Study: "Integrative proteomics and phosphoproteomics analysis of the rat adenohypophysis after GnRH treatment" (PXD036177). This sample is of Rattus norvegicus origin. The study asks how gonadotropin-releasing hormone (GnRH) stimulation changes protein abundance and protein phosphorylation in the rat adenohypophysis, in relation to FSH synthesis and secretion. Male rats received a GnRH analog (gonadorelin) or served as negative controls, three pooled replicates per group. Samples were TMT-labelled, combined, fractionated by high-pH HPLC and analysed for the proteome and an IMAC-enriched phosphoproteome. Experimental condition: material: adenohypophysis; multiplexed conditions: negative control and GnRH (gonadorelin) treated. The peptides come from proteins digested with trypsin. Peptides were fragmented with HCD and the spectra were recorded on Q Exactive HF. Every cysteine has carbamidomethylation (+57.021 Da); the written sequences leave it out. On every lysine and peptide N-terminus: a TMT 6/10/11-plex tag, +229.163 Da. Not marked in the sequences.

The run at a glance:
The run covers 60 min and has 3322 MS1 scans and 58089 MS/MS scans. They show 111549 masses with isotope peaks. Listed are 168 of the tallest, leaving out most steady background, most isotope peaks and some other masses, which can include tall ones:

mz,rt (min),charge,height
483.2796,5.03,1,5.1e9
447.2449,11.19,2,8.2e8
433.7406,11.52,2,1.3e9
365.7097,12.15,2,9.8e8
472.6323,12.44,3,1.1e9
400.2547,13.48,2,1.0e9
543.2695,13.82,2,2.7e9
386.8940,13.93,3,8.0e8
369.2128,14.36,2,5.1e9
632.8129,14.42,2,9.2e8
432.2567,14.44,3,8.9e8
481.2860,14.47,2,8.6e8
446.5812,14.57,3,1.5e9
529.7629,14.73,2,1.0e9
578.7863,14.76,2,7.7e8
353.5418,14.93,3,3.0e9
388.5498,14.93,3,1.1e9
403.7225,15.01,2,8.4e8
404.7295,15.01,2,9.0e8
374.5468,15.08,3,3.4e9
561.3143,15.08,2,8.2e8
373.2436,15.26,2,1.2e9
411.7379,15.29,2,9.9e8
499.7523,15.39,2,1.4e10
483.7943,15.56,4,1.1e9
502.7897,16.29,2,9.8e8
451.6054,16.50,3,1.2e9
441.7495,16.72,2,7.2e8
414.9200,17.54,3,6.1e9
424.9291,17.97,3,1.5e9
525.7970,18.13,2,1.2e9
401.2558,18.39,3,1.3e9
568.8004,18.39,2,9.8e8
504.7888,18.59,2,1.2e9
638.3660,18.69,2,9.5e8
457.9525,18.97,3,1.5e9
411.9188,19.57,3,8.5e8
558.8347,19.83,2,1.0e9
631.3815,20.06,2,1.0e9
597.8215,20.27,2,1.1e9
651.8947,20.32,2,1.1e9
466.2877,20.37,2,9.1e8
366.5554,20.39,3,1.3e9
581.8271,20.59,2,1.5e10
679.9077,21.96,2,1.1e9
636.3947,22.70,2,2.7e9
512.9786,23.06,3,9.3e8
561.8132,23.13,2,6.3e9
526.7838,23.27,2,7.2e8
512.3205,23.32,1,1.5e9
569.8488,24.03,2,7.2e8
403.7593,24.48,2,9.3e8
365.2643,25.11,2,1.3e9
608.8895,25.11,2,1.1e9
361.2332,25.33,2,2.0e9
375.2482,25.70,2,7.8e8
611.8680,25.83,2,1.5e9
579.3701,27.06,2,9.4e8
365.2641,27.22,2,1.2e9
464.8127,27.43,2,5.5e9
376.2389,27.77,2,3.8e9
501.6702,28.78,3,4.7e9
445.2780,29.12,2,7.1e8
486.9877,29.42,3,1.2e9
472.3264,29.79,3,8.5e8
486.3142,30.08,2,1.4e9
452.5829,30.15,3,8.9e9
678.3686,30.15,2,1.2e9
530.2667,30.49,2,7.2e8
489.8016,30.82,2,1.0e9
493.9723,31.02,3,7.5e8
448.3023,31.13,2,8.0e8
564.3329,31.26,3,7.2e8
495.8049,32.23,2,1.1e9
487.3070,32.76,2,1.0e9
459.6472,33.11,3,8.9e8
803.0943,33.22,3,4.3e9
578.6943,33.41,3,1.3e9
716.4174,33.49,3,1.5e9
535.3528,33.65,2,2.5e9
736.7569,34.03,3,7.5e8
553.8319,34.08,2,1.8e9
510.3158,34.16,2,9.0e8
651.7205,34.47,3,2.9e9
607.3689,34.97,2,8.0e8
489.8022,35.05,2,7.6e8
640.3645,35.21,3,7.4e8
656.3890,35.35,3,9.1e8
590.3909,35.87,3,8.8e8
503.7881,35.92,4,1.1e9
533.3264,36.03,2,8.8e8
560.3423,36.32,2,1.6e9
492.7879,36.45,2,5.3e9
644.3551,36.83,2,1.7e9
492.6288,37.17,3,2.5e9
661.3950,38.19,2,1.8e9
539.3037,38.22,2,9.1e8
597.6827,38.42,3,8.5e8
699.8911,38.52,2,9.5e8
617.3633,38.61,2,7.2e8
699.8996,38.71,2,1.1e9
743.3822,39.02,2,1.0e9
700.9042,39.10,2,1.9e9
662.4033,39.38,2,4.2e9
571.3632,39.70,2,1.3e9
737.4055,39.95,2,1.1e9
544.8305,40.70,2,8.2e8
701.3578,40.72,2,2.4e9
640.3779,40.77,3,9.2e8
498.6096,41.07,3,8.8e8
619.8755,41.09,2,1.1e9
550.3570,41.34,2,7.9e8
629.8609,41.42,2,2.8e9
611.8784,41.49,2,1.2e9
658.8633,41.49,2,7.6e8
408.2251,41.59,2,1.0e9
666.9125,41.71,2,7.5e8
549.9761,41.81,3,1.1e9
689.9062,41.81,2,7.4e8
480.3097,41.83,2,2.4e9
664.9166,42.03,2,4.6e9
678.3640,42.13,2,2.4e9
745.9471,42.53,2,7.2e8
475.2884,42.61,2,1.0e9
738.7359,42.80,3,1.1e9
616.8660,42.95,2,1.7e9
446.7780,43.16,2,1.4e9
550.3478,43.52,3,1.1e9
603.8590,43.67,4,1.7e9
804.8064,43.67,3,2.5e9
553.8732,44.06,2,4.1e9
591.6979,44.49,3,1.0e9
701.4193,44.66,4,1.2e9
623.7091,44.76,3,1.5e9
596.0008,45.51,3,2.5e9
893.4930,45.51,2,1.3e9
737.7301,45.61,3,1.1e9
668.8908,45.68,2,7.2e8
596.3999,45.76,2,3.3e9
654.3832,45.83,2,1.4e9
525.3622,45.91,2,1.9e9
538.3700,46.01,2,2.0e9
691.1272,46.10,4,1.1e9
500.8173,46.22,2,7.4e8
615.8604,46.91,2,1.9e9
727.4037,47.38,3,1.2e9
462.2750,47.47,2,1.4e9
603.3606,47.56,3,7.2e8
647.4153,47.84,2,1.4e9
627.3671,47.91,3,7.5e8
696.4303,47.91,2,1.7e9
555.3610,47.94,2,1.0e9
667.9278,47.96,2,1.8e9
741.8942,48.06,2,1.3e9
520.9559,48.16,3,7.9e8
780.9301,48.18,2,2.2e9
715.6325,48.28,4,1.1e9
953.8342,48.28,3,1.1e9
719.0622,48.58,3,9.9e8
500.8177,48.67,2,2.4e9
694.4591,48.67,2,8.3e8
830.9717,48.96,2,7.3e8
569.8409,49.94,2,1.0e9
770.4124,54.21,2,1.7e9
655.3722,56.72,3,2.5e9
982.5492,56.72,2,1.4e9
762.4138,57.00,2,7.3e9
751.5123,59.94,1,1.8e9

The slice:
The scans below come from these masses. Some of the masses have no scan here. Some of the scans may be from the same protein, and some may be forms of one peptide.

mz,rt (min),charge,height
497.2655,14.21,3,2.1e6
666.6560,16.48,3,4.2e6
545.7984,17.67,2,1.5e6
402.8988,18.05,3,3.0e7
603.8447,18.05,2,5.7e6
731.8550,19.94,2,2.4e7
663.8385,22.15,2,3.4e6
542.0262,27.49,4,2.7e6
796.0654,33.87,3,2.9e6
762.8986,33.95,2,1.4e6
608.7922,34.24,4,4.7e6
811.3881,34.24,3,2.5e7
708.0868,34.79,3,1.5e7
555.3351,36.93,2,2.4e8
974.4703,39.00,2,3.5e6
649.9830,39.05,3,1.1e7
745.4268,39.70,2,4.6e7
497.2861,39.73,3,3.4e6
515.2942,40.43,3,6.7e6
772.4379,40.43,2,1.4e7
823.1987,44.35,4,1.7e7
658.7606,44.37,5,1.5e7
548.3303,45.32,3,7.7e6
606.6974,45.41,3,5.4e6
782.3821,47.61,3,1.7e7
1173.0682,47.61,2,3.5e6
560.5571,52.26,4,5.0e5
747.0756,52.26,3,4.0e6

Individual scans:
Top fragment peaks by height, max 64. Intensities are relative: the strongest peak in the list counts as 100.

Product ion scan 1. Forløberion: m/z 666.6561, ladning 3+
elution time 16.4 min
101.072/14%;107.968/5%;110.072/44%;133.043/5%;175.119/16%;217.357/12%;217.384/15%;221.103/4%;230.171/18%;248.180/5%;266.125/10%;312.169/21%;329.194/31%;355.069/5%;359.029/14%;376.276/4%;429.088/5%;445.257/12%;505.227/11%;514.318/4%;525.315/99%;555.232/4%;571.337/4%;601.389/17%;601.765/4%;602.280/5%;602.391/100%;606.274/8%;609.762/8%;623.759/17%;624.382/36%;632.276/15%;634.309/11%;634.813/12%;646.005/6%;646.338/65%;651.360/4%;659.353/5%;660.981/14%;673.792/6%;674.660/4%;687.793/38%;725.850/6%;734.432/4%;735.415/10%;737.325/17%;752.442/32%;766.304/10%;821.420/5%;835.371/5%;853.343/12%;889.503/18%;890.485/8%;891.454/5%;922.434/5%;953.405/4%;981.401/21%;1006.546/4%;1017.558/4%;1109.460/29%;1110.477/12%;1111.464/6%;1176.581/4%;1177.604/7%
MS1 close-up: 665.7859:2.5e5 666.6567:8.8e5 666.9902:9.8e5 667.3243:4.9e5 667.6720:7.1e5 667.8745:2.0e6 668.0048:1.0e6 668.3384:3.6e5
Putative peptide: CDTCSQQHQVPVPGR (high)
Identified fragments: 525.315: y5, 110.072: imm. H, 687.793: b9^2, 624.382: y6, 752.442: y7, 329.194: y3, 1109.460: b7, 981.401: b6, 312.169: y3-NH3, 889.503: y8, 230.171: intact tag, 737.325: b10^2, 623.759: b8^2, 175.119: y1, 660.981: precursor-NH3^3, 101.072: imm. Q, 853.343: b5, 445.257: y8^2, 505.227: b2, 735.415: y7-NH3, 766.304: b4, 266.125: int. QH, 606.274: b3, 133.043: imm. C(cam), 1017.558: y9, 953.405: a6

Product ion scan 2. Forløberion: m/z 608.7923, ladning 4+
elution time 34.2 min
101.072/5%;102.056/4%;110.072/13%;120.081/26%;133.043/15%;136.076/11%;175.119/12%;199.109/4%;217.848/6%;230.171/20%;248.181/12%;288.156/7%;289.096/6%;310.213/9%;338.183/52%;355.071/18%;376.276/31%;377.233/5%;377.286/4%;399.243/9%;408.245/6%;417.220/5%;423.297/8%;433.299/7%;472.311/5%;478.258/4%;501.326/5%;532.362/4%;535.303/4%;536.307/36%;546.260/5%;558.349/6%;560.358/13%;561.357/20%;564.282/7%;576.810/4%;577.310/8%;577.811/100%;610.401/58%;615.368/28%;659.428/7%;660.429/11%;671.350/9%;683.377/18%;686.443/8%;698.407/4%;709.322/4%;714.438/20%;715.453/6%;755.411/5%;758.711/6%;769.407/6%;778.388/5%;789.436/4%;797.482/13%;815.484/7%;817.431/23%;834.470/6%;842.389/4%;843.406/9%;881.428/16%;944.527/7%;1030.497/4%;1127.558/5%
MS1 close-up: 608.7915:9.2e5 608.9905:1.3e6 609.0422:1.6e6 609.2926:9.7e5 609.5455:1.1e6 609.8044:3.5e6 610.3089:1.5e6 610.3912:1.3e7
Putative peptide: GTLGGVTECQGN(deam)GQCFCK (medium)
Identified fragments: 536.307: y2, 376.276: y1, 615.368: b5, 120.081: imm. F, 230.171: intact tag, 714.438: b6, 683.377: y3, 133.043: imm. C(cam), 843.406: y4, 686.443: a6, 944.527: b8, 815.484: b7, 558.349: b4, 101.072: imm. Q, 501.326: b3, 102.056: imm. E

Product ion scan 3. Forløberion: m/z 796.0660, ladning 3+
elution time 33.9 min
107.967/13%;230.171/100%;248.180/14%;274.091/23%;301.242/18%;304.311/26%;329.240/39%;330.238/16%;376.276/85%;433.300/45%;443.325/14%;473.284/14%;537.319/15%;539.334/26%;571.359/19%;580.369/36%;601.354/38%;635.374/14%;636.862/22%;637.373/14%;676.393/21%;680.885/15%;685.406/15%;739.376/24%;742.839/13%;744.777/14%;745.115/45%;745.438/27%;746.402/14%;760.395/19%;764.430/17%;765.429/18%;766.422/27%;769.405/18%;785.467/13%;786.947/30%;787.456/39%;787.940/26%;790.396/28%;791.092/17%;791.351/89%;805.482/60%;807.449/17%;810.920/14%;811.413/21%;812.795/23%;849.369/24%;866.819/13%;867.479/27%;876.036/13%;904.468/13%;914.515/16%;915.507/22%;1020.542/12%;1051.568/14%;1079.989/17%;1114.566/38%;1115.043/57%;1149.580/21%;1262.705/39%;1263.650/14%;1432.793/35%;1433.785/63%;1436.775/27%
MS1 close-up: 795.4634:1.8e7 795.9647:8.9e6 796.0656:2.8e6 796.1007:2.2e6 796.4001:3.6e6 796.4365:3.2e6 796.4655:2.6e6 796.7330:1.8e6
Putative peptide: CVCAEGFRQEDGICVK (very low)
Identified fragments: 230.171: intact tag, 791.351: b11^2, 376.276: y1, 805.482: y5, 790.396: precursor-NH3^3, 849.369: b5, 760.395: y11-H2O^2, 769.405: y11^2, 635.374: y3

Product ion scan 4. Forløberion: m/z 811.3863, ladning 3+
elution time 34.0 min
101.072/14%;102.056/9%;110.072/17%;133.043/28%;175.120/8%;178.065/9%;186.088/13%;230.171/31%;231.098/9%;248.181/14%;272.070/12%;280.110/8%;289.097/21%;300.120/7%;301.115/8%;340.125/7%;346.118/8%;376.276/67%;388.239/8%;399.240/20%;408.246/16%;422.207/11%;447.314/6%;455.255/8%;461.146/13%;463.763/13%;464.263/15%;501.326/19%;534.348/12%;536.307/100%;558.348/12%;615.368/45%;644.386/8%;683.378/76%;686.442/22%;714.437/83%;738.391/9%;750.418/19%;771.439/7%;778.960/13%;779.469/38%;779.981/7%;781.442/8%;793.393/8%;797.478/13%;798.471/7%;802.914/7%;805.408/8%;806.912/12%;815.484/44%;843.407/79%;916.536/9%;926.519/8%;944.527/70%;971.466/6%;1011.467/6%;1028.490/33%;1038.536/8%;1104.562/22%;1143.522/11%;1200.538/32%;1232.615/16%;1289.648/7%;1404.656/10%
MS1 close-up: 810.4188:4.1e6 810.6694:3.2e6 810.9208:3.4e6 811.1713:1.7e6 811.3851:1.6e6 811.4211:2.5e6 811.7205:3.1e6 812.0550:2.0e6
Putative peptide: GTLGGVTECQGN(deam)GQCFCK (high)
Identified fragments: 536.307: y2, 714.437: b6, 843.407: y4, 683.378: y3, 944.527: b8, 376.276: y1, 615.368: b5, 815.484: b7, 1028.490: y6, 1200.538: y8, 230.171: intact tag, 133.043: imm. C(cam), 686.442: a6, 1104.562: b9, 289.097: int. CQ, 501.326: b3, 1232.615: b10, 101.072: imm. Q, 186.088: int. QG, 797.478: b7-H2O, 461.146: int. CQGN(deam), 558.348: b4, 422.207: y4^2, 1143.522: y7, 1404.656: b12, 916.536: a8, 102.056: imm. E, 231.098: int. TE, 926.519: b8-H2O, 301.115: int. QGN(deam), 388.239: b2, 346.118: int. CQG, 1289.648: b11, 1011.467: y6-NH3, 971.466: y5

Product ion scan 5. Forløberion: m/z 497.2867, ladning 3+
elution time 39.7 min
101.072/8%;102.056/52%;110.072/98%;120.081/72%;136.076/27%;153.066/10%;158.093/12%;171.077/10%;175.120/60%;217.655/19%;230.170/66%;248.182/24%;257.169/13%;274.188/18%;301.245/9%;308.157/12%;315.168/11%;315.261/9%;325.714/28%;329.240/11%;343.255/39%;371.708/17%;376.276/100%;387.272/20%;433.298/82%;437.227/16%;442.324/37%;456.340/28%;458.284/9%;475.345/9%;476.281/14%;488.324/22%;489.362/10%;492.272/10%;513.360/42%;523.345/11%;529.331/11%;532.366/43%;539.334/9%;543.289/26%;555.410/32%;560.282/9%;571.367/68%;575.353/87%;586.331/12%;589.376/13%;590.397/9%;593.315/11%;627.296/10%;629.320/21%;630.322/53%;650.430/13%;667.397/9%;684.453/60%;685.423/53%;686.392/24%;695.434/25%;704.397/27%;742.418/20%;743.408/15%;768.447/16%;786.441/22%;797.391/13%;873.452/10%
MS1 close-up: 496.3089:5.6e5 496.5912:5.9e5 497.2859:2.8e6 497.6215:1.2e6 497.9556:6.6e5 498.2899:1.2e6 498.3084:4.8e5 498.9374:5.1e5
Putative peptide: LLDNTESTLVR (high)
Identified fragments: 575.353: y5, 571.367: b3, 230.170: intact tag, 175.120: y1, 102.056: imm. E, 343.255: b1, 456.340: b2, 704.397: y6, 488.324: y4, 387.272: y3, 274.188: y2, 768.447: b5-H2O, 158.093: y1-NH3, 315.261: a1, 667.397: b4-H2O

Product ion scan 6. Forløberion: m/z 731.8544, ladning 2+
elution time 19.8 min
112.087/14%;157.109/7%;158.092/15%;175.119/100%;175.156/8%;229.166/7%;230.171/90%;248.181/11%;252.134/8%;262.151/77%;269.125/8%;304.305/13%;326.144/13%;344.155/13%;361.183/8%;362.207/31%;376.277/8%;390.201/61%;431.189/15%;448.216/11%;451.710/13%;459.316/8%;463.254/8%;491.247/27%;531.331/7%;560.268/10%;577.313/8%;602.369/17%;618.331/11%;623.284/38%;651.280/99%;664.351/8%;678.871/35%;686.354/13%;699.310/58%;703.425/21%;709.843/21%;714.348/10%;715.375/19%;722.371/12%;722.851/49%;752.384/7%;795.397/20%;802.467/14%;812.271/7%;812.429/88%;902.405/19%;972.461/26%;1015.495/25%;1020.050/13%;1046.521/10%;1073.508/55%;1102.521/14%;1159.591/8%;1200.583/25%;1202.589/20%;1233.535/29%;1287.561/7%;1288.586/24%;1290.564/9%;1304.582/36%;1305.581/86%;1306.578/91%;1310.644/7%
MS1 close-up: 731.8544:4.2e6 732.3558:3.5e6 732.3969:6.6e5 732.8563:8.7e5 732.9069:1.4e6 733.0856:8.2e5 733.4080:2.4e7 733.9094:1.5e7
Putative peptide: CTCPPGLSGER (high)
Identified fragments: 175.119: y1, 651.280: b3, 230.171: intact tag, 812.429: y8, 390.201: b1, 1073.508: y10, 722.851: precursor-H2O^2, 623.284: a3, 362.207: a1, 491.247: b2, 972.461: y9, 1015.495: b7, 1288.586: b10, 795.397: y8-NH3, 715.375: y7, 902.405: b6, 158.092: y1-NH3, 431.189: y4-NH3, 1102.521: b8, 112.087: imm. R-NH3, 344.155: y3-NH3, 448.216: y4, 463.254: a2, 361.183: y3, 252.134: int. PPG, 157.109: y1-H2O

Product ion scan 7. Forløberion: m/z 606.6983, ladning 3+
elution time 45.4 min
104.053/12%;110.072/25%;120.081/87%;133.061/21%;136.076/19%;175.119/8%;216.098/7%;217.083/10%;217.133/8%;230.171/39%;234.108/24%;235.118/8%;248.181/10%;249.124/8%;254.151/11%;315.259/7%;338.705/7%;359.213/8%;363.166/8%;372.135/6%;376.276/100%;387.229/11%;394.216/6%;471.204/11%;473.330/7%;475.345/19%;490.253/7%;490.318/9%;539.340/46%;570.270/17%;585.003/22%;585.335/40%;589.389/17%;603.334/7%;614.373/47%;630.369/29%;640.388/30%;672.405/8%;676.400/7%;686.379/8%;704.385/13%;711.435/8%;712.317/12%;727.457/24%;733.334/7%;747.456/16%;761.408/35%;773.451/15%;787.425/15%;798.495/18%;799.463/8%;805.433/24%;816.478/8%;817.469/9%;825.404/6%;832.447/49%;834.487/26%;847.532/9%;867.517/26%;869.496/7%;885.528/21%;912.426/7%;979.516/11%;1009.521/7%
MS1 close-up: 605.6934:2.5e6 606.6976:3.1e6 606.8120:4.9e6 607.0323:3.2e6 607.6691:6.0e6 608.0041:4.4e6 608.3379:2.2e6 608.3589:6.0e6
Putative peptide: VEGVLASVSGTNVK (high)
Identified fragments: 376.276: y1, 614.373: b4, 230.171: intact tag, 867.517: b7-H2O, 834.487: y6, 727.457: b5, 885.528: b7, 475.345: y2, 798.495: b6, 589.389: y3, 747.456: y5, 817.469: y6-NH3, 816.478: y6-H2O
Likely also present: EMLTTFGTATYK [z=3] - 490.253: b2, 539.340: y2, 640.388: y3, 704.385: b4, 805.433: b5, 869.496: y6, 1009.521: b7

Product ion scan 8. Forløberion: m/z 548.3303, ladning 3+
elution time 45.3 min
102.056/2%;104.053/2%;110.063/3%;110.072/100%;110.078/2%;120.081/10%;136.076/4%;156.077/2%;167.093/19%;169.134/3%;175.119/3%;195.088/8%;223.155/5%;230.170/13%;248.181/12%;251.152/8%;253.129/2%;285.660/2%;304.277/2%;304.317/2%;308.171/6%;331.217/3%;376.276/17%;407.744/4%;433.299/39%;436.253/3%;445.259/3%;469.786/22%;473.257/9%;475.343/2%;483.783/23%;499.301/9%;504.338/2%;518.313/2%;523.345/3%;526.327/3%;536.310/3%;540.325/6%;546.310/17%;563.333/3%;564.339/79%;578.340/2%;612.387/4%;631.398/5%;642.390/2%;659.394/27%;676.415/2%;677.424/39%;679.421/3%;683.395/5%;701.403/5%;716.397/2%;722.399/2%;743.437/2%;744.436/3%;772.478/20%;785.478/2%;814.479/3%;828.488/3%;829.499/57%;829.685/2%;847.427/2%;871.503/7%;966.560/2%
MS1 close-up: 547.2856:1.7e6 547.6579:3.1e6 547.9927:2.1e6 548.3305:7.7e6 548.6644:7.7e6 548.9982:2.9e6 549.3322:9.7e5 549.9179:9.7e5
Putative peptide: TNTLLGHLMGK (high)
Identified fragments: 110.072: imm. H, 564.339: y3, 829.499: b6, 433.299: y2, 677.424: y4, 659.394: b4, 483.783: b7^2, 772.478: b5, 167.093: int. GH-CO, 376.276: y1, 546.310: b3, 230.170: intact tag, 195.088: int. GH, 251.152: int. HL, 871.503: y6, 540.325: b8^2, 308.171: int. LGH, 223.155: int. HL-CO, 631.398: a4, 407.744: y5^2, 814.479: y5, 445.259: b2, 436.253: y6^2, 331.217: b1, 518.313: a3, 966.560: b7, 104.053: imm. M

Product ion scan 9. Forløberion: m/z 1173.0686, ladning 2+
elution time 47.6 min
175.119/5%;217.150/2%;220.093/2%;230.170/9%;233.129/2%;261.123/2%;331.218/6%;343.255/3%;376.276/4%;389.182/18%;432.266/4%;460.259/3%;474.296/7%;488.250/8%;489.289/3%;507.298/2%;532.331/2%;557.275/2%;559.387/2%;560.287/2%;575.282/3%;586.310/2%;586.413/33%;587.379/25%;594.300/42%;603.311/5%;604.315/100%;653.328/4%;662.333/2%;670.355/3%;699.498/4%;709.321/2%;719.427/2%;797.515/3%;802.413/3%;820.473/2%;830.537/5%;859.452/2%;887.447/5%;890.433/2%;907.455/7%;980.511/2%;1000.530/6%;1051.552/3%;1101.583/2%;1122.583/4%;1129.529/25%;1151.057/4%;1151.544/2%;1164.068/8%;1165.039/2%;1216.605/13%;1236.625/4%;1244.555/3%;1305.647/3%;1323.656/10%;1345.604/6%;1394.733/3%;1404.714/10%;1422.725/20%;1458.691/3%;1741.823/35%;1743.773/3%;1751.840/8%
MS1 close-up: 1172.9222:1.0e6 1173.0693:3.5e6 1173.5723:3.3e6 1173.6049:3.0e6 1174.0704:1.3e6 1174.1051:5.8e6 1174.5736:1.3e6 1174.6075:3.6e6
Putative peptide: TTGDPWLTDGSYLDGSGFAR (high)
Identified fragments: 604.315: b4, 594.300: y6, 1741.823: y16, 1129.529: y11, 1216.605: b9, 230.170: intact tag, 1164.068: precursor-H2O^2, 1751.840: b14, 1345.604: y13, 331.218: b1, 1000.530: b7, 175.119: y1, 887.447: b6, 432.266: b2, 1458.691: y14, 489.289: b3, 1244.555: y12, 709.321: y7, 1101.583: b8, 859.452: a6, 586.310: b4-H2O

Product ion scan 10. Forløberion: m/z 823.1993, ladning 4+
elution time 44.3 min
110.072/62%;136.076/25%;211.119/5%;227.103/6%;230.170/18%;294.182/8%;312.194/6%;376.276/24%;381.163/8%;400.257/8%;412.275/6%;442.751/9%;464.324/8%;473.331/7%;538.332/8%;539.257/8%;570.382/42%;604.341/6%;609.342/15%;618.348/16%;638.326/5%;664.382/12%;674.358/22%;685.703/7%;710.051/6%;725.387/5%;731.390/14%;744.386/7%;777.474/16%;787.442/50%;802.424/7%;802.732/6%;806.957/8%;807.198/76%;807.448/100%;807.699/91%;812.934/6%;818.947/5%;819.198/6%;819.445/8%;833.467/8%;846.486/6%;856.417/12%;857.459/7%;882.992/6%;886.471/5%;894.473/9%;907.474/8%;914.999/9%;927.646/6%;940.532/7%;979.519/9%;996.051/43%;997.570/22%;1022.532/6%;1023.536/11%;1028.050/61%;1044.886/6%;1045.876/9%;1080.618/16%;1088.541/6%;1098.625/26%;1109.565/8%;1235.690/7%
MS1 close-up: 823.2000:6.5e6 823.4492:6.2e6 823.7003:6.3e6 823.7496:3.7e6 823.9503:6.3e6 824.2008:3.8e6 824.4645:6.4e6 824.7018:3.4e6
Putative peptide: ESVELPLTHPEYYEEM(ox)GIKPPK (high)
Identified fragments: 807.448: precursor-CH4SO^4+i, 807.699: precursor-CH4SO^4+2i, 807.198: precursor-CH4SO^4, 110.072: imm. H, 1028.050: y13^2, 787.442: b5, 996.051: y13-CH4SO^2, 570.382: y3, 1098.625: b8, 136.076: imm. Y, 376.276: y1, 674.358: b4, 997.570: b7, 230.170: intact tag, 618.348: b9^2, 1080.618: b8-H2O, 609.342: b9-H2O^2, 731.390: b11^2, 979.519: y12^2, 914.999: y11^2, 833.467: y10^2, 294.182: int. PLT-H2O, 819.445: precursor-NH3^4+2i, 464.324: y4^2, 907.474: b19^3, 685.703: y13^3, 473.331: y2, 1235.690: b9, 819.198: precursor-NH3^4+i, 312.194: int. PLT, 927.646: y4, 812.934: b12^2, 227.103: int. PE, 818.947: precursor-NH3^4

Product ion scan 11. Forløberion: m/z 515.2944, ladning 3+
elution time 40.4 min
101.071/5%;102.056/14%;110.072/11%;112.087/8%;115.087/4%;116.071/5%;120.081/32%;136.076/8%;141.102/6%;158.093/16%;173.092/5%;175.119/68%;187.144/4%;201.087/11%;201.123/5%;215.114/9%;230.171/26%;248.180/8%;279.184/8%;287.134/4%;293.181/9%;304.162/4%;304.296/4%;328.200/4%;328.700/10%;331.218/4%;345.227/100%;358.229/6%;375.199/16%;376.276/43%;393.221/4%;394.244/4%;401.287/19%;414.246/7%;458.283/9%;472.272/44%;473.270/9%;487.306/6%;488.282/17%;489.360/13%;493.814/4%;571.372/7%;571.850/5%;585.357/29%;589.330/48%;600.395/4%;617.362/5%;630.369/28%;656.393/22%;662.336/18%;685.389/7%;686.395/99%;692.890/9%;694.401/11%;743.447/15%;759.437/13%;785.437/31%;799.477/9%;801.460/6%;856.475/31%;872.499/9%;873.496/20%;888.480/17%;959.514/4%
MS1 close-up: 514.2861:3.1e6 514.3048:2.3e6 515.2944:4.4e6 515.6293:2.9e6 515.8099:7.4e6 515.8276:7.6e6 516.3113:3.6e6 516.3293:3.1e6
Putative peptide: QNLAEAVTLAER (high)
Identified fragments: 175.119: y1, 589.330: y5, 472.272: b2, 856.475: b6, 785.437: b5, 585.357: b3, 230.171: intact tag, 656.393: b4, 888.480: y8, 488.282: y4, 158.093: y1-NH3, 375.199: y3, 102.056: imm. E, 759.437: y7, 112.087: imm. R-NH3, 358.229: b1, 101.071: imm. Q, 304.162: y2, 959.514: y9, 287.134: y2-NH3

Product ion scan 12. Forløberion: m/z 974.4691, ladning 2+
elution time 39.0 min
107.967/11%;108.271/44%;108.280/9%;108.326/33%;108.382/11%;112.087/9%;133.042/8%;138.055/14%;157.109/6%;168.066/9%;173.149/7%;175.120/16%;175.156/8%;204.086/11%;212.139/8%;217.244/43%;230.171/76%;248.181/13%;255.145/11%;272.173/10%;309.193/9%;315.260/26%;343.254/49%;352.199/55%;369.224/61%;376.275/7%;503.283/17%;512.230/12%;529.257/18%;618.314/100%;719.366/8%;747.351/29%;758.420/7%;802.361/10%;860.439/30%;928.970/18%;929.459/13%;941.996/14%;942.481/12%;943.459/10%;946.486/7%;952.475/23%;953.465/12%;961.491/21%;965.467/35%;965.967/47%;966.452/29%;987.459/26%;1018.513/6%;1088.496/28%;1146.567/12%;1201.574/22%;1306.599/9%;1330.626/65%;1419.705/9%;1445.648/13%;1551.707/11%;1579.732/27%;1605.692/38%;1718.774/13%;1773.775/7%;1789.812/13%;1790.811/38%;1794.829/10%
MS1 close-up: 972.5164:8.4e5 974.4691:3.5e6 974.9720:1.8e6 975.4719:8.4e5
Putative peptide: LCDELTGQCICPPR (high)
Identified fragments: 618.314: b3, 230.171: intact tag, 1330.626: y11, 369.224: y3, 352.199: y3-NH3, 343.254: b1, 965.967: precursor-NH3^2, 1605.692: y13, 965.467: precursor-H2O^2, 860.439: b5, 747.351: b4, 1088.496: y9, 1579.732: b11, 315.260: a1, 987.459: y8, 1201.574: y10, 961.491: b6, 529.257: y4, 503.283: b2, 175.120: y1, 1445.648: y12, 1146.567: b8, 512.230: y4-NH3, 255.145: y2-NH3, 943.459: b6-H2O, 802.361: y6, 272.173: y2, 1306.599: b9, 112.087: imm. R-NH3, 1419.705: b10, 133.042: imm. C(cam), 1018.513: b7, 157.109: y1-H2O

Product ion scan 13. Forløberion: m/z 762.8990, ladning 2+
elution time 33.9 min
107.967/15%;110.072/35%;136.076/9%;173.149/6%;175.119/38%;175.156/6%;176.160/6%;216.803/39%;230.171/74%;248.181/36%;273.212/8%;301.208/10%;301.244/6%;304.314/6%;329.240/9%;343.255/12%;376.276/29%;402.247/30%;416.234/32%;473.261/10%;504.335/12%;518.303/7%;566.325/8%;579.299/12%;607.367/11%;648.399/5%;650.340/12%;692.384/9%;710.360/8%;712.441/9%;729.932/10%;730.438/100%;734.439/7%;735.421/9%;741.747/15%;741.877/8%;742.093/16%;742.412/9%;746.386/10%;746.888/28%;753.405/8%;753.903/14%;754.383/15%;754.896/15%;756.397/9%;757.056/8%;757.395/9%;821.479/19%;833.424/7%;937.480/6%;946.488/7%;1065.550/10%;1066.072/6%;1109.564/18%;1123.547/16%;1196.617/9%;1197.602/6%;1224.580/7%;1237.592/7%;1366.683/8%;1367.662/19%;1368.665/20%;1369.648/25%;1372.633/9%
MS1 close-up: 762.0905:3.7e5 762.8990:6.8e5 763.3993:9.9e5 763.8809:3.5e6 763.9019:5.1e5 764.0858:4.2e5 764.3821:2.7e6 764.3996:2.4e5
Putative peptide: AN(deam)YISSAADNIR (high)
Identified fragments: 230.171: intact tag, 175.119: y1, 416.234: b2, 402.247: y3, 1109.564: y10, 1123.547: b9, 754.383: precursor-NH3^2, 579.299: b3, 746.386: y7, 301.208: b1, 136.076: imm. Y, 692.384: b4, 273.212: a1, 946.488: y9, 1237.592: b10, 1224.580: y11, 937.480: b7

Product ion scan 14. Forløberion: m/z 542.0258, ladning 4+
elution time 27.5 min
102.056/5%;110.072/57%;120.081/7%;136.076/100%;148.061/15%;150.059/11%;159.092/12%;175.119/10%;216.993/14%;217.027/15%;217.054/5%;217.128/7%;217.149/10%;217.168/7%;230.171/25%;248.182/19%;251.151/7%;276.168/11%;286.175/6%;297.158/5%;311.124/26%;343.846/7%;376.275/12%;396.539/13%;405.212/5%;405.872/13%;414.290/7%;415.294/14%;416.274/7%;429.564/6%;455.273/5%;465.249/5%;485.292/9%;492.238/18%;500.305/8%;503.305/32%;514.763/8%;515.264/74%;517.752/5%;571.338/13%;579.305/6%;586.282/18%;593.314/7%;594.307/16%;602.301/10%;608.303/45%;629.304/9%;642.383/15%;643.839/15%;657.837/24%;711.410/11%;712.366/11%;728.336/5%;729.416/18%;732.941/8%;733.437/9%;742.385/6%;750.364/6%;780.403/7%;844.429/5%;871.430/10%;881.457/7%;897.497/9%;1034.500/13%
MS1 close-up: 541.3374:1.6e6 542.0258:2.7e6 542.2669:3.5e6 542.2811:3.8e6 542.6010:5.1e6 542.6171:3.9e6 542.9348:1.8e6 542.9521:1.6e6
Putative peptide: VSSYGGTLHYELHSETR (high)
Identified fragments: 136.076: imm. Y, 515.264: int. TLHY, 110.072: imm. H, 503.305: b3, 230.171: intact tag, 586.282: y9^2, 492.238: y4, 1034.500: y8, 712.366: b11^2, 276.168: y2, 871.430: y7, 175.119: y1, 485.292: b3-H2O, 629.304: y5, 881.457: b7, 780.403: b6, 416.274: b2, 750.364: y13^2, 742.385: y6, 102.056: imm. E, 405.212: y3, 517.752: y8^2

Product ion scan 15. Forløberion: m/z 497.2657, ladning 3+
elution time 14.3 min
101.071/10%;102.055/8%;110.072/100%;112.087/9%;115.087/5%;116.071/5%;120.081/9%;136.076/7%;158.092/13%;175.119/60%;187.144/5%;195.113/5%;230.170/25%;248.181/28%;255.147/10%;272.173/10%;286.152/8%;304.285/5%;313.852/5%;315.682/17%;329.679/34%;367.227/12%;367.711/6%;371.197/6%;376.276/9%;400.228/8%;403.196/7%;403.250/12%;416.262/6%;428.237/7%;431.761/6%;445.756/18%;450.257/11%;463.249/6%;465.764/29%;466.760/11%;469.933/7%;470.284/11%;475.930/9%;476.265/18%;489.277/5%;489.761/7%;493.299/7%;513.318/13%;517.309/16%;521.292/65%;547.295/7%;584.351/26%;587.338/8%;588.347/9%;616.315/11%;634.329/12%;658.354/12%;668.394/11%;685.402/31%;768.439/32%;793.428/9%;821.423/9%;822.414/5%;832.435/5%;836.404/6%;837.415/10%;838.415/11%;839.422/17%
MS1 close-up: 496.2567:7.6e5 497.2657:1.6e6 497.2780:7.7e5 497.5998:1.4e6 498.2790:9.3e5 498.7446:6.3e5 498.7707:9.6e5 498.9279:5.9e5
Putative peptide: GYAHM(ox)TAIQPR (high)
Identified fragments: 110.072: imm. H, 521.292: b3, 175.119: y1, 329.679: b4^2, 768.439: y7-CH4SO, 685.402: y6, 584.351: y5, 230.170: intact tag, 513.318: y4, 158.092: y1-NH3, 658.354: b4, 450.257: b2, 272.173: y2, 255.147: y2-NH3, 101.071: imm. Q, 475.930: precursor-CH4SO^3, 112.087: imm. R-NH3, 400.228: y3, 493.299: a3, 403.196: b5^2, 136.076: imm. Y, 832.435: y7

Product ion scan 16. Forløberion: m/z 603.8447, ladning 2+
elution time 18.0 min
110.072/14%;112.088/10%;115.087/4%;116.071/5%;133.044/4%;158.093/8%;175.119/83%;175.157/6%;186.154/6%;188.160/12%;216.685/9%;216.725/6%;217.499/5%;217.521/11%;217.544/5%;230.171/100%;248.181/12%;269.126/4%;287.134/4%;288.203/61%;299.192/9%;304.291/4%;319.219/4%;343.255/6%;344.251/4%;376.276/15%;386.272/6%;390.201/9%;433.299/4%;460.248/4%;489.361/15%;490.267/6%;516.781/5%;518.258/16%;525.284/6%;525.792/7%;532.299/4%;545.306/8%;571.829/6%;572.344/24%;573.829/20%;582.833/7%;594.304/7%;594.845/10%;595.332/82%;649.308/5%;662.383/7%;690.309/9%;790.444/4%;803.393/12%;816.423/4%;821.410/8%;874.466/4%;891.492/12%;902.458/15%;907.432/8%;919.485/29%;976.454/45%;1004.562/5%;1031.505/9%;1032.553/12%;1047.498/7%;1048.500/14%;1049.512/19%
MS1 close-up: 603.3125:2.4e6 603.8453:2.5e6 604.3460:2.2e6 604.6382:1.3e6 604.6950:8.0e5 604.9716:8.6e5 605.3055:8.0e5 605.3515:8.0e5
Putative peptide: RFEQELR (fairly high)
Identified fragments: 230.171: intact tag, 175.119: y1, 595.332: precursor-NH3^2, 288.203: y2, 919.485: b5, 902.458: b5-NH3, 891.492: a5, 112.088: imm. R-NH3, 594.845: precursor-H2O^2, 158.093: y1-NH3, 821.410: y6, 545.306: y4, 662.383: b3, 386.272: b1, 460.248: b5^2, 790.444: b4

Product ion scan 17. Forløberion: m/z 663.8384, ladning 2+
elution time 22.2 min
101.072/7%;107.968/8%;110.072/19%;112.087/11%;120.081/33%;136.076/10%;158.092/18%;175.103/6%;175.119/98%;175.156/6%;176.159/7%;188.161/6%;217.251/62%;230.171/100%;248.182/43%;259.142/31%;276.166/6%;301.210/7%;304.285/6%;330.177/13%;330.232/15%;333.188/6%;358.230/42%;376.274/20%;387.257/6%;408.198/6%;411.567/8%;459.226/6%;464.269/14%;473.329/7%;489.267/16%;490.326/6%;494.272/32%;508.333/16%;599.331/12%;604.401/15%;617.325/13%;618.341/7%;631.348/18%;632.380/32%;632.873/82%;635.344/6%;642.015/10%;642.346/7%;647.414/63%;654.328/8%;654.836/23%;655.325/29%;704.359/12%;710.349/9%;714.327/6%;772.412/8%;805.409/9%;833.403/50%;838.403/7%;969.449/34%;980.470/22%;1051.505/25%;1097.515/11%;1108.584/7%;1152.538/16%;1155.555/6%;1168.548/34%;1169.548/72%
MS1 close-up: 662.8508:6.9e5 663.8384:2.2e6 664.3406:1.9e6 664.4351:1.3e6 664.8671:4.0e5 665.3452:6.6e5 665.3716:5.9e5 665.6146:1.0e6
Putative peptide: QMQSEFATR (high)
Identified fragments: 230.171: intact tag, 175.119: y1, 833.403: b5, 358.230: b1, 969.449: y8, 120.081: imm. F, 494.272: y4, 259.142: y2-NH3, 655.325: precursor-NH3^2, 1051.505: b7, 654.836: precursor-H2O^2, 980.470: b6, 158.092: y1-NH3, 489.267: b2, 330.232: a1, 330.177: y3-NH3, 617.325: b3, 704.359: b4, 112.087: imm. R-NH3, 710.349: y6, 805.409: a5, 101.072: imm. Q, 838.403: y7, 276.166: y2

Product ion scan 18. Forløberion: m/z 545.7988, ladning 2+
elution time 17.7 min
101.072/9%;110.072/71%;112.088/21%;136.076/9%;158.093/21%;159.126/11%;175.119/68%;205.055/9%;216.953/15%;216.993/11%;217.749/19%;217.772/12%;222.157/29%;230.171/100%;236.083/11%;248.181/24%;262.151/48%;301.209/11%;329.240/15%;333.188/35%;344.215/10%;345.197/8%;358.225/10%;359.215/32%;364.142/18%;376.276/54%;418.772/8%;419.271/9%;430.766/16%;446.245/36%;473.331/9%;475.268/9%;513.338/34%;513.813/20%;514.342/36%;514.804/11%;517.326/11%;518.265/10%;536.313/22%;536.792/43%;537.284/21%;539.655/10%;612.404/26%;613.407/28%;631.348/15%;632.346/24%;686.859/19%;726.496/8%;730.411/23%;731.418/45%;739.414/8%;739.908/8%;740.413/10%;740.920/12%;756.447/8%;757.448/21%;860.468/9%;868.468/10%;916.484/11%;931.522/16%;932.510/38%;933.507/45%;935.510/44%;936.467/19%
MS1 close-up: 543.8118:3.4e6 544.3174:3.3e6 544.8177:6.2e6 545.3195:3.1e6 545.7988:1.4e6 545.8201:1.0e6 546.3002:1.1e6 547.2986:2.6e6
Putative peptide: not identified

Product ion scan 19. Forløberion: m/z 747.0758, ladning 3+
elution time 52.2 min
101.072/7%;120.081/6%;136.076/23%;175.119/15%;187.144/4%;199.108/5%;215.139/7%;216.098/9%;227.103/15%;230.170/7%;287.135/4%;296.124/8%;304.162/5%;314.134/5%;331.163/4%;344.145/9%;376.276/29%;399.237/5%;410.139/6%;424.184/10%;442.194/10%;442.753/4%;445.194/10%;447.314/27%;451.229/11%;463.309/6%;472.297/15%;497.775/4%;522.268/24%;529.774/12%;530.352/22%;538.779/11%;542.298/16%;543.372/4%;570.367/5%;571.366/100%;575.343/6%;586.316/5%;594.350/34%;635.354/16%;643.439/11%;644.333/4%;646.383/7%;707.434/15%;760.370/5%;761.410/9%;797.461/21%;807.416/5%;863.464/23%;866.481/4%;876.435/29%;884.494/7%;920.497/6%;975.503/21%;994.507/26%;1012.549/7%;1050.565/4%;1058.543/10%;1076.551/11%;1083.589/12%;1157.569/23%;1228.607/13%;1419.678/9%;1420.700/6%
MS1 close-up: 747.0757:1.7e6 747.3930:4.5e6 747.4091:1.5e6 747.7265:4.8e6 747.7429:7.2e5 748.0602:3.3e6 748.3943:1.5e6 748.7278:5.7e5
Putative peptide: MTLADDVTLDDLIM(ox)AK (high)
Identified fragments: 594.350: y3, 376.276: y1, 876.435: b6, 447.314: y2, 530.352: y3-CH4SO, 975.503: b7, 707.434: y4, 643.439: y4-CH4SO, 1076.551: b8, 1058.543: b8-H2O, 445.194: int. TLDD, 1419.678: b11, 344.145: int. LDD, 761.410: b5, 230.170: intact tag, 646.383: b4, 575.343: b3, 1050.565: y7
Likely also present: ELVPESQAYMDLLAFER [z=3] - 175.119: y1, 304.162: y2, 451.229: y3, 472.297: b2, 522.268: y4, 571.366: b3, 635.354: y5, 797.461: b5, 863.464: y7, 884.494: b6, 994.507: y8, 1012.549: b7, 1083.589: b8, 1157.569: y9, 1228.607: y10

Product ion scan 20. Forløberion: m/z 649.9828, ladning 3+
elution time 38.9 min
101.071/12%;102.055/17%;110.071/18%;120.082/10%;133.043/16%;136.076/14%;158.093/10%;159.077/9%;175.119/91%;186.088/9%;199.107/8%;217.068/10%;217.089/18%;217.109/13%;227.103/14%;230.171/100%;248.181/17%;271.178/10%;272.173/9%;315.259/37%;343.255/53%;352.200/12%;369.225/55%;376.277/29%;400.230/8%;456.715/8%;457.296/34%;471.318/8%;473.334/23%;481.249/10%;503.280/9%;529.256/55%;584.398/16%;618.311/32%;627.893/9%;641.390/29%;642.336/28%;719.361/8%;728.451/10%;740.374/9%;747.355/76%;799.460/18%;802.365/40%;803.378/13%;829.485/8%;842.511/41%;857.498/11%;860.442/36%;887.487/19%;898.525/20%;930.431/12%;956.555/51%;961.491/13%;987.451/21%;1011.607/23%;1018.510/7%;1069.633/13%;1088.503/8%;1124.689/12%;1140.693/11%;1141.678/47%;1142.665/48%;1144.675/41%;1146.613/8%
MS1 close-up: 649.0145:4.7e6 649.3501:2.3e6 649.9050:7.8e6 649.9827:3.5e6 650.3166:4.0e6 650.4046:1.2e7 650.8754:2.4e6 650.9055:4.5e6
The same neutral mass as scan 12, at another charge and at about the same time. Shared peaks include scan 12's b7, y1, y2, y3, y4, y6, y8 and y9.
Putative peptide: LCDELTGQCICPPR (high)
Identified fragments: 230.171: intact tag, 175.119: y1, 747.355: b4, 529.256: y4, 369.225: y3, 343.255: b1, 802.365: y6, 315.259: a1, 860.442: b5, 618.311: b3, 642.336: y5, 987.451: y8, 102.055: imm. E, 133.043: imm. C(cam), 961.491: b6, 101.071: imm. Q, 352.200: y3-NH3, 930.431: y7, 158.093: y1-NH3, 186.088: int. GQ, 503.280: b2, 159.077: int. TG, 272.173: y2, 719.361: a4, 1088.503: y9, 1018.510: b7

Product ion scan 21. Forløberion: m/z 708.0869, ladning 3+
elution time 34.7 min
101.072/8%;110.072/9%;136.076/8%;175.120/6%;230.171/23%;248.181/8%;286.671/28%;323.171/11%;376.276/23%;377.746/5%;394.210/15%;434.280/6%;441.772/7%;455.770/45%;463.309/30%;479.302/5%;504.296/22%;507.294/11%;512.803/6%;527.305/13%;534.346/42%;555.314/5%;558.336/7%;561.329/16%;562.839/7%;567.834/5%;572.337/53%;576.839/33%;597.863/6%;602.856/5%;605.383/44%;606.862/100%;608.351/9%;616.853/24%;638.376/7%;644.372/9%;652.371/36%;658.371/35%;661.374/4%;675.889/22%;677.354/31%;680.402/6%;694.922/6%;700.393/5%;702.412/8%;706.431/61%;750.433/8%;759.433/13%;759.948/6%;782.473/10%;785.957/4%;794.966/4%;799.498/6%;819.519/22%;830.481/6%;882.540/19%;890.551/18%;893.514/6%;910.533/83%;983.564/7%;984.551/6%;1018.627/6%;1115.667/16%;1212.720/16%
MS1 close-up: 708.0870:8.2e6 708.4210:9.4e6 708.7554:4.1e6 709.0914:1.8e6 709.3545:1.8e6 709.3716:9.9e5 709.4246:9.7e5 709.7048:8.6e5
Putative peptide: RADPLQPPQALTAASK (high)
Identified fragments: 606.862: y10^2, 910.533: b6, 706.431: y5, 572.337: b3, 455.770: b6^2, 605.383: y4, 534.346: y3, 652.371: b10^2, 463.309: y2, 286.671: b3^2, 616.853: b9^2, 376.276: y1, 230.171: intact tag, 504.296: b7^2, 819.519: y6, 882.540: a6, 890.551: y7, 1212.720: y10, 1115.667: y9, 394.210: int. PPQA, 759.433: b12^2, 323.171: int. QPP, 507.294: int. PPQAL, 782.473: b5, 750.433: b12-H2O^2, 702.412: precursor-NH3^3, 101.072: imm. Q, 558.336: y9^2, 597.863: y10-H2O^2, 893.514: b6-NH3, 830.481: b14^2, 555.314: b3-NH3, 700.393: b11-NH3^2, 785.957: b13-H2O^2

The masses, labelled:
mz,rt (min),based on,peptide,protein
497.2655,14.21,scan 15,GYAHM(ox)TAIQPR,Lama5
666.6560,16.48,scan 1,CDTCSQQHQVPVPGR,Lama5
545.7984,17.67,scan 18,unlabelled,-
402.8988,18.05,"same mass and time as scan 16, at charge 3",RFEQELR,Lama5
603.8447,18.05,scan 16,RFEQELR,Lama5
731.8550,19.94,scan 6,CTCPPGLSGER,Lama5
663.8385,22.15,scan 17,QMQSEFATR,Golga5
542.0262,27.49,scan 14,VSSYGGTLHYELHSETR,Lama5
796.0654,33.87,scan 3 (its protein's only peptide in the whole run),CVCAEGFRQEDGICVK (only a guess),"Creld1, if the peptide is right (rests on one peptide)"
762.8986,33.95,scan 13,AN(deam)YISSAADNIR,Golga5
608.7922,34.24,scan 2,GTLGGVTECQGN(deam)GQCFCK (uncertain),"Lama5, if the peptide is right"
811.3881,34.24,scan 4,GTLGGVTECQGN(deam)GQCFCK,Lama5
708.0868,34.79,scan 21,RADPLQPPQALTAASK,Lama5
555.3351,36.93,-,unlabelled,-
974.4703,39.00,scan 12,LCDELTGQCICPPR,Lama5
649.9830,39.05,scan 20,LCDELTGQCICPPR,Lama5
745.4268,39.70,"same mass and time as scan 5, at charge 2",LLDNTESTLVR,Lama5
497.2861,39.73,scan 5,LLDNTESTLVR,Lama5
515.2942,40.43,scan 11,QNLAEAVTLAER,Golga5
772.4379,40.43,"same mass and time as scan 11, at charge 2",QNLAEAVTLAER,Golga5
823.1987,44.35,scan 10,ESVELPLTHPEYYEEM(ox)GIKPPK,Psmc1
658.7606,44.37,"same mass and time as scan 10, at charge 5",ESVELPLTHPEYYEEM(ox)GIKPPK,Psmc1
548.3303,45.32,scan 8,TNTLLGHLMGK,Lama5
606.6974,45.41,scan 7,VEGVLASVSGTNVK,Sbno1
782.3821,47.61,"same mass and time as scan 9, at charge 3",TTGDPWLTDGSYLDGSGFAR,Lama5
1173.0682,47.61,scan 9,TTGDPWLTDGSYLDGSGFAR,Lama5
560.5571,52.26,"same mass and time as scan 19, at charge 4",MTLADDVTLDDLIM(ox)AK,Psmc1
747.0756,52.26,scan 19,MTLADDVTLDDLIM(ox)AK,Psmc1

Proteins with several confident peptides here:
- Scans 1, 4, 5, 6, 8, 9, 12, 14, 15, 16, 20 and 21: 11 peptides of Laminin subunit alpha-5 (Lama5, F1MAN8). These scans cover residues 270-280, 787-804, 909-919, 1494-1507, 1705-1721, 2132-2157, 2265-2275, 2934-2953, 2965-2971 and 3010-3025 of its 3713 residues. Scan 2 may belong here too.
- Scans 10 and 19: 2 peptides of 26S proteasome regulatory subunit 4 (Psmc1, P62193). These scans cover residues 199-220 and 372-387 of its 440 residues.
- Scans 11, 13 and 17: 3 peptides of Golgin subfamily A member 5 (Golga5, Q3ZU82). These scans cover residues 60-71, 367-375 and 384-395 of its 728 residues.